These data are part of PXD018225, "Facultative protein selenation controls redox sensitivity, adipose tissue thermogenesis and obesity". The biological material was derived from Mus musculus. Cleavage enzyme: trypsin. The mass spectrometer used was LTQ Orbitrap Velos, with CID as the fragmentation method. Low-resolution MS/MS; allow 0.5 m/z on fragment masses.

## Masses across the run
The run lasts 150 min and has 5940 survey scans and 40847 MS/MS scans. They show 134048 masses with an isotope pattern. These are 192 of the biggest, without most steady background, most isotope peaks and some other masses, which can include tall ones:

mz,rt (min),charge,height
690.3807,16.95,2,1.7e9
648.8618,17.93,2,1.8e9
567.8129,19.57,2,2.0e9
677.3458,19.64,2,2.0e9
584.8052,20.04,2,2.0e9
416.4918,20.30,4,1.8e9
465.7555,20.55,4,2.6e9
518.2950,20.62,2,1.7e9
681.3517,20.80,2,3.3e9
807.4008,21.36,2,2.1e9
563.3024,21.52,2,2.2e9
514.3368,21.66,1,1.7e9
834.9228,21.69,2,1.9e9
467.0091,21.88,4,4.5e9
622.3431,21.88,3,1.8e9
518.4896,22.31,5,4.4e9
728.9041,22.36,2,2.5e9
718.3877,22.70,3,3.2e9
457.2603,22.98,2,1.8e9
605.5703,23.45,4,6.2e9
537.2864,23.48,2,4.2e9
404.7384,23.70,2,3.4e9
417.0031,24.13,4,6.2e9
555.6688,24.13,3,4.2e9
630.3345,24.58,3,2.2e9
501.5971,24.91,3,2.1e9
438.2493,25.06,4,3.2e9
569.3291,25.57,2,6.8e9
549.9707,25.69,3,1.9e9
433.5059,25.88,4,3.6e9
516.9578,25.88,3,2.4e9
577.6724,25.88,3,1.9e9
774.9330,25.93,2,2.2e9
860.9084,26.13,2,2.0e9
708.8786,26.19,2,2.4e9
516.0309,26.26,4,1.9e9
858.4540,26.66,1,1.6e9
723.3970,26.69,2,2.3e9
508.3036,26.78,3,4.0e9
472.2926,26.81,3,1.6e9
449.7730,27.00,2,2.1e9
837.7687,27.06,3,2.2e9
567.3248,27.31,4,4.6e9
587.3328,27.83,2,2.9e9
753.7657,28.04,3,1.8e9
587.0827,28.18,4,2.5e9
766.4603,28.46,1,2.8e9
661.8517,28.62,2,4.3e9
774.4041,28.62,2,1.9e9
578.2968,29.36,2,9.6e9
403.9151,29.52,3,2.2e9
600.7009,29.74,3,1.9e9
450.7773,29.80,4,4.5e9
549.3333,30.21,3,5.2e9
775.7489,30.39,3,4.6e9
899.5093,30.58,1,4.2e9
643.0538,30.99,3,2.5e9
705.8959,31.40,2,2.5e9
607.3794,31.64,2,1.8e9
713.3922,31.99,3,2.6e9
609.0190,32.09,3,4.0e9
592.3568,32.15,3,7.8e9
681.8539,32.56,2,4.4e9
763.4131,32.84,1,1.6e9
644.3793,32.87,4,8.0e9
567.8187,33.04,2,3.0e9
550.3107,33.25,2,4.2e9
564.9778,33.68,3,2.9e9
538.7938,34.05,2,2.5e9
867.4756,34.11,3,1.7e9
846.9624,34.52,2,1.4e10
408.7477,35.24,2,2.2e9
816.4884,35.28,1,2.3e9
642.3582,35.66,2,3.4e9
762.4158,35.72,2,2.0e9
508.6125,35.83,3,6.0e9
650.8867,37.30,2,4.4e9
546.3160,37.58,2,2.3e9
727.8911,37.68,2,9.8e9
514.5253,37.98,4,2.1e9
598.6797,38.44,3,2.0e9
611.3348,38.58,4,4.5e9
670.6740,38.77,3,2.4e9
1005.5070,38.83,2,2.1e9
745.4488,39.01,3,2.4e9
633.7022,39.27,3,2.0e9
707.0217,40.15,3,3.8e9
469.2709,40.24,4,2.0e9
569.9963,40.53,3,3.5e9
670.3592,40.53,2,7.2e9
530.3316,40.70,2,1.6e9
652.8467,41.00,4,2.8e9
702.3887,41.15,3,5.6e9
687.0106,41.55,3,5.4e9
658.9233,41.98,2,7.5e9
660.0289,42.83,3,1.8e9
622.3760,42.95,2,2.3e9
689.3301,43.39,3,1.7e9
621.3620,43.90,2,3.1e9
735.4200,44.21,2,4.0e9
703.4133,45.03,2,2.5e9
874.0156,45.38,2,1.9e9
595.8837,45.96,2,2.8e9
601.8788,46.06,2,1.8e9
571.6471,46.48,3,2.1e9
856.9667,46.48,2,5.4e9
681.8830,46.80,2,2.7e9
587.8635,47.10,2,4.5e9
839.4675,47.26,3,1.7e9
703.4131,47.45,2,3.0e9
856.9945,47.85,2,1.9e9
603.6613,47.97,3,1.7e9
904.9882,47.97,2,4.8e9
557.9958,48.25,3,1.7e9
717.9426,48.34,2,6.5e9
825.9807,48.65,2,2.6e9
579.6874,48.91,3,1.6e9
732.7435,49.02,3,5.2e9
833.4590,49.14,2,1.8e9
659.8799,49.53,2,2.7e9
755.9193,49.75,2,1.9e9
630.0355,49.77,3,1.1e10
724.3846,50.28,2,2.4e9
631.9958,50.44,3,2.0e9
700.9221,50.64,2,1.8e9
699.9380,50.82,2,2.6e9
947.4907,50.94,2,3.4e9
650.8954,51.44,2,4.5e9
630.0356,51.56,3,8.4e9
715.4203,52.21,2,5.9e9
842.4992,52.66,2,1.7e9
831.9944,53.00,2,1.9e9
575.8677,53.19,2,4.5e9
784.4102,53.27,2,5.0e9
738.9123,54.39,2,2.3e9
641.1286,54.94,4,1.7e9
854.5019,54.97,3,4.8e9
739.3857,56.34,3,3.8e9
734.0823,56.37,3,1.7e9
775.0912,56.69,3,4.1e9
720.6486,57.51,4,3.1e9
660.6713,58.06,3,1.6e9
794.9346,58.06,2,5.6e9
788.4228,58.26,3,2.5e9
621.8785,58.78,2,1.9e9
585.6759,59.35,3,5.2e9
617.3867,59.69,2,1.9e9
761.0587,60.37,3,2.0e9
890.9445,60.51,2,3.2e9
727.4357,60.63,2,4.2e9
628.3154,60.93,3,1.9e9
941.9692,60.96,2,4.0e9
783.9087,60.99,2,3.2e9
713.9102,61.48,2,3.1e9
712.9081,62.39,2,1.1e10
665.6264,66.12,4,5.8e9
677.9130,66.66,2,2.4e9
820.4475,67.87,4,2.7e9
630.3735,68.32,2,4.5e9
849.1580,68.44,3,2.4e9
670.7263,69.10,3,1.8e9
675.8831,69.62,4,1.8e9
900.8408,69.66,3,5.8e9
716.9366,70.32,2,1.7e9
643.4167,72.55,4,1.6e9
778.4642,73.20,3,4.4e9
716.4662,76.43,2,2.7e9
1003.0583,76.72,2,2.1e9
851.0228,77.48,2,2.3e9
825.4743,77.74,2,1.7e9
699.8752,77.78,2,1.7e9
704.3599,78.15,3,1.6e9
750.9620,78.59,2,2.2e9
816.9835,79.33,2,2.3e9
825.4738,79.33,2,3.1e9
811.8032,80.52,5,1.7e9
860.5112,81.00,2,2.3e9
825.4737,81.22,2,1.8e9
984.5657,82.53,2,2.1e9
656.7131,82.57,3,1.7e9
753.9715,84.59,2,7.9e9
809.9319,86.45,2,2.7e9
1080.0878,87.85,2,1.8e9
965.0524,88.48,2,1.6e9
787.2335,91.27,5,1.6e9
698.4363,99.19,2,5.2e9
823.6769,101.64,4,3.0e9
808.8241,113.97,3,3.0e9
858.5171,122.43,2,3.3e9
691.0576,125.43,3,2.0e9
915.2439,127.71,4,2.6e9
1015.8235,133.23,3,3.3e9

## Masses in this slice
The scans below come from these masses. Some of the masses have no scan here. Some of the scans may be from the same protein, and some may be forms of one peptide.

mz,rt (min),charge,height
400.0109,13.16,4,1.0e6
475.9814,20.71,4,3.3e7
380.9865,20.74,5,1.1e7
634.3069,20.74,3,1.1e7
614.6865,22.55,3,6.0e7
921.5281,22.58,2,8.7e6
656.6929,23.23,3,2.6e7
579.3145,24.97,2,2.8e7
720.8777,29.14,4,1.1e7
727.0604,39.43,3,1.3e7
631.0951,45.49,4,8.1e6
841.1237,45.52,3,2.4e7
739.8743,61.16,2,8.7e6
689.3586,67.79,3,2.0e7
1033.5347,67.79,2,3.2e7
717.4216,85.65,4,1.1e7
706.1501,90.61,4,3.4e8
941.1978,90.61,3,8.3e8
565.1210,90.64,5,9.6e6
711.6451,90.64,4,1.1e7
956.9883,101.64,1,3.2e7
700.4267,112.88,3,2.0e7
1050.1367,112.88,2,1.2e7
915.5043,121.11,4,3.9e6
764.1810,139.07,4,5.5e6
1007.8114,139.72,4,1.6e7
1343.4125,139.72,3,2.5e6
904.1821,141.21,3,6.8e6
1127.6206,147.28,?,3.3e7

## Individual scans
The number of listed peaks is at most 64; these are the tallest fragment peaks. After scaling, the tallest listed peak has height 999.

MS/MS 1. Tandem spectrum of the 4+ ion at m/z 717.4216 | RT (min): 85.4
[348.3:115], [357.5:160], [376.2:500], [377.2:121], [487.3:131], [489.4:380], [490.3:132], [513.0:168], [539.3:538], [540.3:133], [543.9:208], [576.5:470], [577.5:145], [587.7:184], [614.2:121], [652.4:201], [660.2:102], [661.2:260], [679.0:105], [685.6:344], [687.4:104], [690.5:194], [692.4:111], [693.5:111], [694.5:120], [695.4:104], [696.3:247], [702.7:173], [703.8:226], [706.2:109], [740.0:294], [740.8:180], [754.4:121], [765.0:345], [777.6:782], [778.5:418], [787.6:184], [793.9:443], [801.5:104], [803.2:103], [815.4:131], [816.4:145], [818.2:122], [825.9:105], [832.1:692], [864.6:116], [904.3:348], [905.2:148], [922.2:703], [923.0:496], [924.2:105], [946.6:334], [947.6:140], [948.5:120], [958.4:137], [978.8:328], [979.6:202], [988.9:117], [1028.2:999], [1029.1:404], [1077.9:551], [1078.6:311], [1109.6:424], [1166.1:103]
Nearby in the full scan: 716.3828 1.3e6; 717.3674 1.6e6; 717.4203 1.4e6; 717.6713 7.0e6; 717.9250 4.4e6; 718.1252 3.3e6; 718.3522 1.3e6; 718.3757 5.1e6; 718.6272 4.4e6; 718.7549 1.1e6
Proposed sequence: (+229.16)-ELENALEK(+229.16)NEVDLVVHSLK(+229.16) - 90%
Peak labels: 376.2 [y1], 489.4 [y2], 576.5 [y3], 513.0 [y7 2+], 693.5 [b8 2+], 864.6 [b11 2+], 922.2 [b12 2+], 978.8 [b13 2+], 1028.2 [b14 2+], 1077.9 [b15 2+], 696.3 [y4-NH3], 687.4 [a4], 377.2 [y1 13C], 490.3 [y2 13C], 577.5 [y3 13C]

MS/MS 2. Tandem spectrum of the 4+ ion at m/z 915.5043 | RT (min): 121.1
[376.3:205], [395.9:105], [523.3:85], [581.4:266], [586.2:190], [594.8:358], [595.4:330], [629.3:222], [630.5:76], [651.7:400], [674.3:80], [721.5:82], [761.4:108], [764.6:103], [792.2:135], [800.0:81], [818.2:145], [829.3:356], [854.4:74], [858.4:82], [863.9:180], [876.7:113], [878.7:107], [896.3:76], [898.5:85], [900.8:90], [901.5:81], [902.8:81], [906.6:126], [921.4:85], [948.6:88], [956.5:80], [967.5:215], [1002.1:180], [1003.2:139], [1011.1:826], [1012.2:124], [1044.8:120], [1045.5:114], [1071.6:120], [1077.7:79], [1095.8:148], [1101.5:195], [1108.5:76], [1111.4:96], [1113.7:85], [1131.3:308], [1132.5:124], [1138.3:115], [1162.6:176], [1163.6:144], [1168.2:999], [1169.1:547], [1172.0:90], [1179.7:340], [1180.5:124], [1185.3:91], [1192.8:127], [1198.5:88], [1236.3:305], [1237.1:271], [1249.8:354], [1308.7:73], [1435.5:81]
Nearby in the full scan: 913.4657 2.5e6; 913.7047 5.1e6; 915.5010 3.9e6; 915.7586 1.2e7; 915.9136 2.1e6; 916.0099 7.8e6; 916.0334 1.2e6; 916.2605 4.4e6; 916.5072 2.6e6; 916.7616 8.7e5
Proposed sequence: (+229.16)-GINDSK(+229.16)DLPEEYLSSIYDEIEGK(+229.16)K(+229.16) - 90%
Peak labels: 376.3 [y1], 395.9 [y3 2+], 581.4 [y6 2+], 1131.3 [y15 2+], 1179.7 [y16 2+], 1236.3 [y17 2+], 629.3 [b4], 594.8 [b7 2+], 651.7 [b8 2+], 764.6 [b10 2+], 829.3 [b11 2+], 967.5 [b13 2+], 1249.8 [b18 2+], 1435.5 [b21 2+], 630.5 [b4 13C]

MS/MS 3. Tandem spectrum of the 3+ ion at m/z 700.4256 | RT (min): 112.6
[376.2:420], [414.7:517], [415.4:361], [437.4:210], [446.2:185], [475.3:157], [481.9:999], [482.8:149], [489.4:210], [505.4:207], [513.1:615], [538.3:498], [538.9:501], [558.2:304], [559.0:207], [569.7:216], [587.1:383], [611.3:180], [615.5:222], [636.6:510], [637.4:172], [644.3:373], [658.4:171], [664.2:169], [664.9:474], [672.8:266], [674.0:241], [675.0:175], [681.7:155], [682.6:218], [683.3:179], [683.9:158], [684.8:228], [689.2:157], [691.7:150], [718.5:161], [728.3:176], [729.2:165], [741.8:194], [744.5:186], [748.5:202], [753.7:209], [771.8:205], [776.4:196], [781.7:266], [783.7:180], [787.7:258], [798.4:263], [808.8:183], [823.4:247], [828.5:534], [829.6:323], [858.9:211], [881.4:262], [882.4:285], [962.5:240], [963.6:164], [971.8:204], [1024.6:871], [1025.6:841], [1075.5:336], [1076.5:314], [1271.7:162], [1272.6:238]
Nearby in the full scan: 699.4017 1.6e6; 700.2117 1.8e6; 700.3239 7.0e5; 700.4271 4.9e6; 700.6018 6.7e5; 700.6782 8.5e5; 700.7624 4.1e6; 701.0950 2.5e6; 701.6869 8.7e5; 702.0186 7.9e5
Proposed sequence: (+229.16)-LM(+15.99)VSGSAALPVPLLEK(+229.16) - 90%
Peak labels: 376.2 [y1], 505.4 [y2], 828.5 [y5], 414.7 [y5 2+], 1024.6 [y7], 513.1 [y7 2+], 569.7 [y8 2+], 683.9 [y11 2+], 962.5 [b8], 481.9 [b8 2+], 1075.5 [b9], 538.3 [b9 2+], 587.1 [b10 2+], 1271.7 [b11], 636.6 [b11 2+], 684.8 [b12 2+], 741.8 [b13 2+], 798.4 [b14 2+], 658.4 [b4-H2O], 829.6 [y5 13C], 963.6 [b8 13C]

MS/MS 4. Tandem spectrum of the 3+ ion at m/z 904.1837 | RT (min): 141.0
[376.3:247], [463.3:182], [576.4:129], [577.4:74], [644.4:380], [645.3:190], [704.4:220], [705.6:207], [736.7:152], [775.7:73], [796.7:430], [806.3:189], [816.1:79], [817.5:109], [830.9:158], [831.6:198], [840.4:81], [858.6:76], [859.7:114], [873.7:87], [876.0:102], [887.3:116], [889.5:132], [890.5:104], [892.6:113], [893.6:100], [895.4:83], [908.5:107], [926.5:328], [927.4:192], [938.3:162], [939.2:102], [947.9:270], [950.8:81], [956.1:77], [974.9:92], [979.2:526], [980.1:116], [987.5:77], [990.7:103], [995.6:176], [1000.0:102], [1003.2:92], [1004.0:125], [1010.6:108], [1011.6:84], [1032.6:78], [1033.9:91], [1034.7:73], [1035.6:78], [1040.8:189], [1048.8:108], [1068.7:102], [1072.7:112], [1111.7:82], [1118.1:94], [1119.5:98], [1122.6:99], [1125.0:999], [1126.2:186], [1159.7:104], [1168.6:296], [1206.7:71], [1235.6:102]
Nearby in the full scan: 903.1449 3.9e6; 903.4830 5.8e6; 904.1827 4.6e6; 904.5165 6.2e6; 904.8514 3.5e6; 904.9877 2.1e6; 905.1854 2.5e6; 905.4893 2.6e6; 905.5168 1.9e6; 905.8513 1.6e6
Proposed sequence: (+229.16)-DWLPGQPVLENLSQSIQLSK(+229.16) - 99%
Peak labels: 376.3 [y1], 463.3 [y2], 576.4 [y3], 704.4 [y4], 817.5 [y5], 1032.6 [y7], 1119.5 [y8], 644.4 [b3], 926.5 [b6], 1122.6 [b8], 1235.6 [b9], 796.7 [b12 2+], 1004.0 [b16 2+], 1125.0 [b18 2+], 908.5 [b6-H2O], 645.3 [b3 13C], 927.4 [b6 13C]

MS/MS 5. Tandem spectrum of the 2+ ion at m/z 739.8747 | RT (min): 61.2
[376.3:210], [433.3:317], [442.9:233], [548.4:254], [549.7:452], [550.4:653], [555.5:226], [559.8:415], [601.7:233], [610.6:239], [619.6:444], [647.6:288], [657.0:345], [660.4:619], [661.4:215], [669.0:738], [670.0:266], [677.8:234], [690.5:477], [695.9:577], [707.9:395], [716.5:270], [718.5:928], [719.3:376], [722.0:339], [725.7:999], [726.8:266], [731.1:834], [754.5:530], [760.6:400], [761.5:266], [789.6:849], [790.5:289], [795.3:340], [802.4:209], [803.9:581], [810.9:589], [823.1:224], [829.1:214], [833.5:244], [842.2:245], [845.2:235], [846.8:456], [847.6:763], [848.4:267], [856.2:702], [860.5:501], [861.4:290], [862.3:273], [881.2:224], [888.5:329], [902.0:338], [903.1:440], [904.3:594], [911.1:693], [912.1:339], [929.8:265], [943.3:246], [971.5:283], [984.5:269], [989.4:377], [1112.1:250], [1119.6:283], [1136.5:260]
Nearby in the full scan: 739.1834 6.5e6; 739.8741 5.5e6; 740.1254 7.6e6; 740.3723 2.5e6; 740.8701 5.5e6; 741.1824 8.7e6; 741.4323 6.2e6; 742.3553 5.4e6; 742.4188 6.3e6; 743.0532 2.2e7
Proposed sequence: not identified

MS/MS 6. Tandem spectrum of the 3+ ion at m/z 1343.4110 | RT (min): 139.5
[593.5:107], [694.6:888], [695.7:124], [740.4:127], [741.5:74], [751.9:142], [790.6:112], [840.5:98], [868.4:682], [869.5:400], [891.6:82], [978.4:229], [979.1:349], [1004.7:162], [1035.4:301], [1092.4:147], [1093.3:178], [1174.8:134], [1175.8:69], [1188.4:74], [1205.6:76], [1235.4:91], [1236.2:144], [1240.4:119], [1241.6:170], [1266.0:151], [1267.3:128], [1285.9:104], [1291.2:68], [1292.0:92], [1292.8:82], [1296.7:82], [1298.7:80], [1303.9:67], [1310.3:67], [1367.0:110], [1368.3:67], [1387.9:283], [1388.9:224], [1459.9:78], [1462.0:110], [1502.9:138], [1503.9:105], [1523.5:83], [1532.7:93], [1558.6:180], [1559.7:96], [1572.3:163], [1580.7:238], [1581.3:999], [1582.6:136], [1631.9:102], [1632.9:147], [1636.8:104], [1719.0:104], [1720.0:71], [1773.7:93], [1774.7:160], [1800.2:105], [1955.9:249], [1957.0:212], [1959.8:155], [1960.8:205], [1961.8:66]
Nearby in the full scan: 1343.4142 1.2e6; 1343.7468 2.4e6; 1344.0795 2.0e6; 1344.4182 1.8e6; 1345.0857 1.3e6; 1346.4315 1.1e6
Proposed sequence: (+229.16)-SIYFQPPSFYVSAQDLPNIEN(+0.98)GGVAVLTGK(+229.16)K(+229.16) - 98%
Peak labels: 790.6 [y3], 891.6 [y4], 1004.7 [y5], 1174.8 [y7], 1387.9 [y10], 694.6 [y10 2+], 1502.9 [y11], 751.9 [y11 2+], 1631.9 [y12], 1955.9 [y15], 978.4 [y15 2+], 1035.4 [y16 2+], 1092.4 [y17 2+], 1235.4 [y20 2+], 1367.0 [y22 2+], 1532.7 [y25 2+], 1581.3 [y26 2+], 1800.2 [y29 2+], 593.5 [b3], 740.4 [b4], 868.4 [b5], 1296.7 [b9], 1459.9 [b10], 1558.6 [b11], 1959.8 [b15], 840.5 [a5], 741.5 [b4 13C], 869.5 [b5 13C], 1175.8 [y7 13C], 1388.9 [y10 13C], 1503.9 [y11 13C], 1559.7 [b11 13C], 1957.0 [y15 13C], 1960.8 [b15 13C]

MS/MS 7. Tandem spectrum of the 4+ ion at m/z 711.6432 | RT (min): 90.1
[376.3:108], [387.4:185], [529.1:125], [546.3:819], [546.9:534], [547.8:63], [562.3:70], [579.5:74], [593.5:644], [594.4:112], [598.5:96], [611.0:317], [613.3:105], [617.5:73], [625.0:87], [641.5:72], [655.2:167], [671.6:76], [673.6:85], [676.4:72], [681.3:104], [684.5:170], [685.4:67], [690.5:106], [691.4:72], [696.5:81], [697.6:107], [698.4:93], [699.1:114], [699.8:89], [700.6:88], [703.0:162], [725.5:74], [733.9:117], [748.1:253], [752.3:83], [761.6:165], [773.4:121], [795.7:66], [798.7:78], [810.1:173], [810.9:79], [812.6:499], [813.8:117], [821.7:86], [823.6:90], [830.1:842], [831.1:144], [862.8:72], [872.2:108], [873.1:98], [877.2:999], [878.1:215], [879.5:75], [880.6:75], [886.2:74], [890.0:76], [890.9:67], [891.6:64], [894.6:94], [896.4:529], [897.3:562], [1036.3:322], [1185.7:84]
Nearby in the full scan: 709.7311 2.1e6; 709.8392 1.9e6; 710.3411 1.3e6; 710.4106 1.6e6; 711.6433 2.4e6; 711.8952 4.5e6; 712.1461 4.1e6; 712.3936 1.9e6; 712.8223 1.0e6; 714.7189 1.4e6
Proposed sequence: no confident match

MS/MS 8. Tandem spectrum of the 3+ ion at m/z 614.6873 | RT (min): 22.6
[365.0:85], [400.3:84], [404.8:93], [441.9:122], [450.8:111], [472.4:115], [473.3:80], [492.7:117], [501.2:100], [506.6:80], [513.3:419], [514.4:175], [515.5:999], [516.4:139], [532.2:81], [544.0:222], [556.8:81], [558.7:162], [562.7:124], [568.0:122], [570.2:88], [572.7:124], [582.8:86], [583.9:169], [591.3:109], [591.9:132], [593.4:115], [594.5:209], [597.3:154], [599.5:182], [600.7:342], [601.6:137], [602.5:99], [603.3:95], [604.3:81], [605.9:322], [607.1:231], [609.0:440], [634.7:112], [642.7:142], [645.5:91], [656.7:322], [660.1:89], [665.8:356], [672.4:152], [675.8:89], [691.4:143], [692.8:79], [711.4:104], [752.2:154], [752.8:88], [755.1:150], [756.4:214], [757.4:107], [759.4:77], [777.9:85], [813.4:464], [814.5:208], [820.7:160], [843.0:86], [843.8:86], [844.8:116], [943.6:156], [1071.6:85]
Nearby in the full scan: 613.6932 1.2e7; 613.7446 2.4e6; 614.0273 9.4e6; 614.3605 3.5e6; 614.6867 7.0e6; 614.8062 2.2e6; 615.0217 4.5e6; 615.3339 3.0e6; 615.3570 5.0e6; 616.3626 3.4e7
Proposed sequence: (+229.16)-RAIASATEGGSVPQIR - 99%
Peak labels: 513.3 [y4], 756.4 [y7], 813.4 [y8], 365.0 [b5 2+], 400.3 [b6 2+], 450.8 [b7 2+], 515.5 [b8 2+], 544.0 [b9 2+], 665.8 [b12 2+], 777.9 [b14 2+], 711.4 [b5-NH3], 609.0 [precursor-H2O 3+], 514.4 [y4 13C], 757.4 [y7 13C], 814.5 [y8 13C]

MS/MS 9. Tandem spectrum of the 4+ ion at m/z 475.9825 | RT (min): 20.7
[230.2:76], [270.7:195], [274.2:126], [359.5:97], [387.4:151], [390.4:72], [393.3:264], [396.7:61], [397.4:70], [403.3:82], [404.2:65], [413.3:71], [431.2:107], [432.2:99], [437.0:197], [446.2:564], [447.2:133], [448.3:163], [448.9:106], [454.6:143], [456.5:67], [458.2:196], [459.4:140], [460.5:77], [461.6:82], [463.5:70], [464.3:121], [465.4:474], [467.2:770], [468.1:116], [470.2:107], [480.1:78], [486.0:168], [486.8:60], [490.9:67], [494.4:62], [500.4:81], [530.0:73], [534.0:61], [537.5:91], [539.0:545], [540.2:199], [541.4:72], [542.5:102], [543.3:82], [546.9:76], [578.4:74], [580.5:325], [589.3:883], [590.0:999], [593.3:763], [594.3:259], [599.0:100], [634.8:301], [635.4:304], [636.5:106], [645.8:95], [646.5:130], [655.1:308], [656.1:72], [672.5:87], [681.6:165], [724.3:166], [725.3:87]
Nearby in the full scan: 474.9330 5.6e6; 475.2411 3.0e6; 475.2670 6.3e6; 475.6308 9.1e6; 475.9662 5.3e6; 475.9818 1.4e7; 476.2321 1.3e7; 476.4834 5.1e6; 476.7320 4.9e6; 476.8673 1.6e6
Proposed sequence: (+229.16)-TDFMTFHHDHEVR - 99%
Peak labels: 274.2 [y2], 403.3 [y3], 540.2 [y4], 270.7 [y4 2+], 396.7 [y6 2+], 465.4 [y7 2+], 539.0 [y8 2+], 589.3 [y9 2+], 655.1 [y10 2+], 446.2 [b2], 593.3 [b3], 724.3 [b4], 447.2 [b2 13C], 541.4 [y4 13C], 594.3 [b3 13C], 725.3 [b4 13C]

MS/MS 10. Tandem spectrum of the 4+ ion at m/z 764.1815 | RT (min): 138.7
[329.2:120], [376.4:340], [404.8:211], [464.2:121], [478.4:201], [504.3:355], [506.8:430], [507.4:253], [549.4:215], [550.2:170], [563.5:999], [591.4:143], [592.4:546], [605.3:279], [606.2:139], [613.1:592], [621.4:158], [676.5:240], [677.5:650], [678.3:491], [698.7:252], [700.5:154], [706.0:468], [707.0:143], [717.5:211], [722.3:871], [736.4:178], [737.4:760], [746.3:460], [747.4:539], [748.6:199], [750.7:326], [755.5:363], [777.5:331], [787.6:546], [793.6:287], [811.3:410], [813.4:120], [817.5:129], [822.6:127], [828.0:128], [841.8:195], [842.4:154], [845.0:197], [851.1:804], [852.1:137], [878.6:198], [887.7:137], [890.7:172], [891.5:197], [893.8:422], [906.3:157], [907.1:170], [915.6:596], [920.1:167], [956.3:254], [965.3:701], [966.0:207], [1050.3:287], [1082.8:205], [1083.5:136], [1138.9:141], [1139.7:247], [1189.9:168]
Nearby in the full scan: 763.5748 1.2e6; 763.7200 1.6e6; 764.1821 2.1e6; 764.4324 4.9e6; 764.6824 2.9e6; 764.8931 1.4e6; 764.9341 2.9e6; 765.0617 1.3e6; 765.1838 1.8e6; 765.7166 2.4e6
Proposed sequence: (+229.16)-VIHDNFGIVEGLMTTVHAITATQK(+229.16) - 99%
Peak labels: 376.4 [y1], 504.3 [y2], 605.3 [y3], 676.5 [y4], 777.5 [y5], 890.7 [y6], 822.6 [y13 2+], 851.1 [y14 2+], 915.6 [y15 2+], 965.3 [y16 2+], 1050.3 [y18 2+], 787.6 [y20 3+], 329.2 [b1], 404.8 [b5 2+], 478.4 [b6 2+], 506.8 [b7 2+], 563.5 [b8 2+], 613.1 [b9 2+], 677.5 [b10 2+], 706.0 [b11 2+], 828.0 [b13 2+], 878.6 [b14 2+], 698.7 [b17 3+], 1082.8 [b18 2+], 722.3 [b18 3+], 1189.9 [b20 2+], 793.6 [b20 3+], 893.8 [b23 3+], 920.1 [b15-H2O 2+], 700.5 [y11 2+ or y18 3+], 606.2 [y3 13C]

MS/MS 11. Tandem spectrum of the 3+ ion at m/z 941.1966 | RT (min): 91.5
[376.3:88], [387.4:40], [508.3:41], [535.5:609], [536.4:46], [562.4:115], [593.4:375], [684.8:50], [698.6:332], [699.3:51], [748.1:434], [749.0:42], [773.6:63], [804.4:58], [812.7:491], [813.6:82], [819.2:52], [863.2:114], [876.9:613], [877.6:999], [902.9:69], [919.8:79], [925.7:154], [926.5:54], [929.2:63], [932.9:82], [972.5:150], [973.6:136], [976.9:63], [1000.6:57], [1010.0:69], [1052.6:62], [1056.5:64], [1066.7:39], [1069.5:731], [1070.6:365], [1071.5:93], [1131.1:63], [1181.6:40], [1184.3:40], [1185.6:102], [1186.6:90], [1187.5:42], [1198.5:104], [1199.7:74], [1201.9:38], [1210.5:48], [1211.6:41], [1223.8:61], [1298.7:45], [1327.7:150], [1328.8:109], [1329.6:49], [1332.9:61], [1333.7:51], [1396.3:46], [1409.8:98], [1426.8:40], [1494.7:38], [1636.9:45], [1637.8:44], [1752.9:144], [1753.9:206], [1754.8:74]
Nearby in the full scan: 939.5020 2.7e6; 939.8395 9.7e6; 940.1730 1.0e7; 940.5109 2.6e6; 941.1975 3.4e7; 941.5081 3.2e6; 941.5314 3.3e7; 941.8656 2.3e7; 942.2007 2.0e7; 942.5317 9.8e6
Proposed sequence: (+229.16)-WK(+229.16)PWEPLVEEPPANQWK(+229.16) - 99%
Peak labels: 376.3 [y1], 562.4 [y2], 804.4 [y4], 972.5 [y6], 1069.5 [y7], 535.5 [y7 2+], 1198.5 [y8], 1327.7 [y9], 1426.8 [y10], 1636.9 [y12], 976.9 [y14 2+], 773.6 [b2], 387.4 [b2 2+], 1056.5 [b4], 1185.6 [b5], 593.4 [b5 2+], 698.6 [b7 2+], 1494.7 [b8], 748.1 [b8 2+], 812.7 [b9 2+], 1752.9 [b10], 876.9 [b10 2+], 925.7 [b11 2+], 1010.0 [b13 2+], 1066.7 [b14 2+], 1223.8 [b16 2+], 1052.6 [y7-NH3], 1181.6 [y8-NH3], 1000.6 [b13-H2O 2+], 1070.6 [y7 13C], 1186.6 [b5 13C], 1328.8 [y9 13C], 1637.8 [y12 13C]

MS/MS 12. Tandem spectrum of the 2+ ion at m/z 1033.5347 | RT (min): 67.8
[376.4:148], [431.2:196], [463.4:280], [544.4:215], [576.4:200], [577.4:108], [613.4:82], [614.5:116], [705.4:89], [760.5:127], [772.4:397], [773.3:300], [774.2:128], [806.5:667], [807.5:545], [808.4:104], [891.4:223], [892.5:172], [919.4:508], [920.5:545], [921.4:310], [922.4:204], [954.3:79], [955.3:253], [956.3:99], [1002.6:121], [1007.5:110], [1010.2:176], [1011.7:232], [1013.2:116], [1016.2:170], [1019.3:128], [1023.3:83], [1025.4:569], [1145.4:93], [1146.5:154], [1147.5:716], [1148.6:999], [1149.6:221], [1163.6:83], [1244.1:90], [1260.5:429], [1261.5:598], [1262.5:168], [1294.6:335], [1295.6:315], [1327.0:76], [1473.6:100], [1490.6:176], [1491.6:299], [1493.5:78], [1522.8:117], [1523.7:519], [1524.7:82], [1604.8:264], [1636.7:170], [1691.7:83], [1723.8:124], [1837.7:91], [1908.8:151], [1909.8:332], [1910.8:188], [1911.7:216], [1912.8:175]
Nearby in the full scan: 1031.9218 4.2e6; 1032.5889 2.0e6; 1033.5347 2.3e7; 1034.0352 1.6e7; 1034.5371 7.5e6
Proposed sequence: (+229.16)-NSLC(+125.05)FPEDTEISK(+229.16) - 99%
Peak labels: 376.4 [y1], 463.4 [y2], 576.4 [y3], 705.4 [y4], 806.5 [y5], 921.4 [y6], 1147.5 [y8], 1294.6 [y9], 1522.8 [y10], 431.2 [b2], 544.4 [b3], 772.4 [b4], 919.4 [b5], 1016.2 [b6], 1145.4 [b7], 1260.5 [b8], 1490.6 [b10], 1473.6 [b10-NH3], 891.4 [a5], 1025.4 [precursor-NH3 2+], 922.4 [y6 13C], 1295.6 [y9 13C]

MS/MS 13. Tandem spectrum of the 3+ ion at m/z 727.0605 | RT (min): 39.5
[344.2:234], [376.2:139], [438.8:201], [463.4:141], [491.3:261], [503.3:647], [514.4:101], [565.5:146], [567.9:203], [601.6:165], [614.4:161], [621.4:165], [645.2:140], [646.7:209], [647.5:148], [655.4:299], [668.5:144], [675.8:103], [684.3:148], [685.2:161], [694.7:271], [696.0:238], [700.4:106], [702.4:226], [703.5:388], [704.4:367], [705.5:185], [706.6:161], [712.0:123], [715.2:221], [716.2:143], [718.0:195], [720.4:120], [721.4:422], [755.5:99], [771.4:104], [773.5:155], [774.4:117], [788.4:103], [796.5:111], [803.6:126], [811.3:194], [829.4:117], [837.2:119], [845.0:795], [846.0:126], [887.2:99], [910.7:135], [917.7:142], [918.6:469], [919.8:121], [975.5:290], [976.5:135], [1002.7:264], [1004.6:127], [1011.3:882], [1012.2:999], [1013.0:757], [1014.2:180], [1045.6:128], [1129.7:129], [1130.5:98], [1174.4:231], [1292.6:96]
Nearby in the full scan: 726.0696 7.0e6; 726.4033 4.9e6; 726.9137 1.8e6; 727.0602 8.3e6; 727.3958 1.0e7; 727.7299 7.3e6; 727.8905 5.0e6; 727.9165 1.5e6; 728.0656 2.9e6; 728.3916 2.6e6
Proposed sequence: (+229.16)-NFPQLSEEERVNMK(+229.16) - 99%
Peak labels: 376.2 [y1], 621.4 [y3], 720.4 [y4], 438.8 [y5 2+], 503.3 [y6 2+], 567.9 [y7 2+], 675.8 [y9 2+], 796.5 [y11 2+], 845.0 [y12 2+], 918.6 [y13 2+], 344.2 [b1], 491.3 [b2], 829.4 [b5], 1045.6 [b7], 1174.4 [b8], 837.2 [b12 2+], 702.4 [y4-H2O], 514.4 [b7-H2O 2+], 721.4 [precursor-H2O 3+]

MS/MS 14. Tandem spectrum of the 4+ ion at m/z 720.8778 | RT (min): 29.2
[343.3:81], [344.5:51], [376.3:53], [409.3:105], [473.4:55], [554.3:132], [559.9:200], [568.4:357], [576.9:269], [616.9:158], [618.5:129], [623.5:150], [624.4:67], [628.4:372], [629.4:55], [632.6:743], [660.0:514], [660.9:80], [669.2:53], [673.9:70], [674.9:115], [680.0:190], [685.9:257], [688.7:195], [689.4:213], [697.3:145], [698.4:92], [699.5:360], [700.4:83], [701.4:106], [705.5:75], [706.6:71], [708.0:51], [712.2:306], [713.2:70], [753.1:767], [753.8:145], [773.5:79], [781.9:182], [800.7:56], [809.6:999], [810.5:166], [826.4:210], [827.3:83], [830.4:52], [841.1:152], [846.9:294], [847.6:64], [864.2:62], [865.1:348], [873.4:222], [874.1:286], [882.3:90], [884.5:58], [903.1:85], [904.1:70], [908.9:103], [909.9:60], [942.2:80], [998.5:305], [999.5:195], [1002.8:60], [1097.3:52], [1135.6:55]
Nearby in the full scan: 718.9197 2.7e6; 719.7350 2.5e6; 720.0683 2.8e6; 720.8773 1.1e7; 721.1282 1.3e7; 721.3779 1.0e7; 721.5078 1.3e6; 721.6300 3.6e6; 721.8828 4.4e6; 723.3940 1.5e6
Proposed sequence: (+229.16)-LPQEEGDHQIADAETAEEVK(+229.16)GR - 99%
Peak labels: 409.3 [y5 2+], 660.0 [y10 2+], 753.1 [y12 2+], 809.6 [y13 2+], 942.2 [y15 2+], 628.4 [y15 3+], 685.9 [y17 3+], 846.9 [y21 3+], 343.3 [b1], 568.4 [b3], 697.3 [b4], 826.4 [b5], 998.5 [b7], 1135.6 [b8], 632.6 [b9 2+], 781.9 [b12 2+], 882.3 [b14 2+], 1097.3 [b18 2+], 903.1 [b21 3+], 827.3 [b5 13C]

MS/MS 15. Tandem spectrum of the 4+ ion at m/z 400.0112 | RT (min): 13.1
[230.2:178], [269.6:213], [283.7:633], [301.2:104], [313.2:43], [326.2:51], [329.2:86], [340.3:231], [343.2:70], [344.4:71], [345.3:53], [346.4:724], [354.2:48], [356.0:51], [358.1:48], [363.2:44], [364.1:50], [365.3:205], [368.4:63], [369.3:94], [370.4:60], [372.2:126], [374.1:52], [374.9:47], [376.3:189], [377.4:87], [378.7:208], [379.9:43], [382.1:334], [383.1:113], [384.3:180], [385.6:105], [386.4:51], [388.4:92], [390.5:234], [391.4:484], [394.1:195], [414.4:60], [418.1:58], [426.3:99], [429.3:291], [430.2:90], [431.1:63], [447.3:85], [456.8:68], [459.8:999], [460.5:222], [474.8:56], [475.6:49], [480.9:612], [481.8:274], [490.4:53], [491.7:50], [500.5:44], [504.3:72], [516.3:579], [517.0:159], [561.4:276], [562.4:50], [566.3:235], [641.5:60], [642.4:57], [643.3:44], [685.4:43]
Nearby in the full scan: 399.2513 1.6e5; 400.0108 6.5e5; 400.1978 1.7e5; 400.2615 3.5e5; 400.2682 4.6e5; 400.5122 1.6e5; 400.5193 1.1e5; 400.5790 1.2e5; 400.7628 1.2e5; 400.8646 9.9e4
Proposed sequence: (+229.16)-AGAHLK(+229.16)GGAK(+229.16) - 98%
Peak labels: 376.3 [y1], 447.3 [y2], 504.3 [y3], 561.4 [y4], 459.8 [y5 2+], 516.3 [y6 2+], 390.5 [y7 3+], 301.2 [b1], 429.3 [b3], 566.3 [b4], 283.7 [b4 2+], 346.4 [b6 3+], 340.3 [b5 2+ or b2-H2O], 430.2 [b3 13C], 562.4 [y4 13C]

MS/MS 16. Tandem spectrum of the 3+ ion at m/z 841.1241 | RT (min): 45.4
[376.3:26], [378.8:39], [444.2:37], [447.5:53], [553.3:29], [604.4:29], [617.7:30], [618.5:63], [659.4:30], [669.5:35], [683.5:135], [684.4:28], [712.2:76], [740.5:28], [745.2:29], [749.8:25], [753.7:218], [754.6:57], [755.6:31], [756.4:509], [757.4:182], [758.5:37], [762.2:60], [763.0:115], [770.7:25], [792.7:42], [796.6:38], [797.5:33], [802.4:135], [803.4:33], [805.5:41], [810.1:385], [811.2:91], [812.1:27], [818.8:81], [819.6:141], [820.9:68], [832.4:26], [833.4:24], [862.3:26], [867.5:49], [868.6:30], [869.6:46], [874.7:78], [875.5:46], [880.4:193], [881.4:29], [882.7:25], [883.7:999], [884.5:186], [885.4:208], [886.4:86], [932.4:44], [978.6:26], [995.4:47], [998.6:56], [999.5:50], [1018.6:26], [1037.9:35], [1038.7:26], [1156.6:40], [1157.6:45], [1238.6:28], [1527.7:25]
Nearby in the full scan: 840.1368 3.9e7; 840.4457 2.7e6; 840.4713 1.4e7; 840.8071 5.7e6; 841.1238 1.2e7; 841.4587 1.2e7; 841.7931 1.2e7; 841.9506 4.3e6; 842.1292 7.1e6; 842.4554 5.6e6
Proposed sequence: (+229.16)-NVVGQHLQEMGTIEPPDAK(+229.16) - 99%
Peak labels: 376.3 [y1], 447.5 [y2], 659.4 [y4], 756.4 [y5], 378.8 [y5 2+], 885.4 [y6], 998.6 [y7], 1156.6 [y9], 683.5 [b10 2+], 818.8 [b13 2+], 883.7 [b14 2+], 867.5 [y6-H2O], 753.7 [b12-H2O 2+], 810.1 [b13-H2O 2+], 757.4 [y5 13C], 868.6 [y6-H2O 13C], 886.4 [y6 13C]

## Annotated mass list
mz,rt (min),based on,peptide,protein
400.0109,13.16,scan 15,(+229.16)-AGAHLK(+229.16)GGAK(+229.16),Gapdh
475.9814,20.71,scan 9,(+229.16)-TDFMTFHHDHEVR,Sun1
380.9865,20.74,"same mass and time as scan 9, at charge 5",(+229.16)-TDFMTFHHDHEVR,Sun1
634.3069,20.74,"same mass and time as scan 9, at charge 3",(+229.16)-TDFMTFHHDHEVR,Sun1
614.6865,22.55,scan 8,(+229.16)-RAIASATEGGSVPQIR,Aifm1
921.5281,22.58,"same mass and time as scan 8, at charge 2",(+229.16)-RAIASATEGGSVPQIR,Aifm1
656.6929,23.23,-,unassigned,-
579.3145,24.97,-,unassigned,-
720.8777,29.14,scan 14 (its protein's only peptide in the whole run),(+229.16)-LPQEEGDHQIADAETAEEVK(+229.16)GR,Ncapd2 (rests on one peptide)
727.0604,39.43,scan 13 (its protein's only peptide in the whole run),(+229.16)-NFPQLSEEERVNMK(+229.16),Tmem41b (rests on one peptide)
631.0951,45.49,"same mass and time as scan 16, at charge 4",(+229.16)-NVVGQHLQEMGTIEPPDAK(+229.16),Sun1
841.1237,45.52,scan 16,(+229.16)-NVVGQHLQEMGTIEPPDAK(+229.16),Sun1
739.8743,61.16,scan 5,unassigned,-
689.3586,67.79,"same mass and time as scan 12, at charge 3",(+229.16)-NSLC(+125.05)FPEDTEISK(+229.16),Rock2
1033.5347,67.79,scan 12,(+229.16)-NSLC(+125.05)FPEDTEISK(+229.16),Rock2
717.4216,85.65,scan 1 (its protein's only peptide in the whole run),(+229.16)-ELENALEK(+229.16)NEVDLVVHSLK(+229.16),Hmbs (rests on one peptide)
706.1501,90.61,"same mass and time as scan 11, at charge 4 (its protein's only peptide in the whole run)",(+229.16)-WK(+229.16)PWEPLVEEPPANQWK(+229.16),Ndufa5 (rests on one peptide)
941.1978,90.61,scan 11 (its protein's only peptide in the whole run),(+229.16)-WK(+229.16)PWEPLVEEPPANQWK(+229.16),Ndufa5 (rests on one peptide)
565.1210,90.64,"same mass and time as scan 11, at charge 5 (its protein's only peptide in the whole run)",(+229.16)-WK(+229.16)PWEPLVEEPPANQWK(+229.16),Ndufa5 (rests on one peptide)
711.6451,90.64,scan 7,unassigned,-
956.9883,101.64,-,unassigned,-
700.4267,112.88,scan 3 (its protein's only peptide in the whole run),(+229.16)-LM(+15.99)VSGSAALPVPLLEK(+229.16),Acsf3 (rests on one peptide)
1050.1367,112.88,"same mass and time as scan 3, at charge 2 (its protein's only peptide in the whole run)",(+229.16)-LM(+15.99)VSGSAALPVPLLEK(+229.16),Acsf3 (rests on one peptide)
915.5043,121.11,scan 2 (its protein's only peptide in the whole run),(+229.16)-GINDSK(+229.16)DLPEEYLSSIYDEIEGK(+229.16)K(+229.16),Arfgef2 (rests on one peptide)
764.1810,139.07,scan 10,(+229.16)-VIHDNFGIVEGLMTTVHAITATQK(+229.16),Gapdh
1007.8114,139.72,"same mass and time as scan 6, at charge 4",(+229.16)-SIYFQPPSFYVSAQDLPNIEN(+0.98)GGVAVLTGK(+229.16)K(+229.16),Aifm1
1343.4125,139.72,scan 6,(+229.16)-SIYFQPPSFYVSAQDLPNIEN(+0.98)GGVAVLTGK(+229.16)K(+229.16),Aifm1
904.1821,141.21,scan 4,(+229.16)-DWLPGQPVLENLSQSIQLSK(+229.16),Tlr7
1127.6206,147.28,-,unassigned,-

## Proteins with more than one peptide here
- Scans 6 and 8: 2 peptides of Apoptosis-inducing factor 1, mitochondrial (Aifm1, Q9Z0X1). These scans cover residues 111-126 and 201-231 of its 612 residues.
- Scans 9 and 16: 2 peptides of SUN domain-containing protein 1 (Sun1, Q9D666). These scans cover residues 538-569 of its 913 residues.
- Scans 10 and 15: 2 peptides of Glyceraldehyde-3-phosphate dehydrogenase (Gapdh, P16858). These scans cover residues 106-115 and 161-184 of its 333 residues.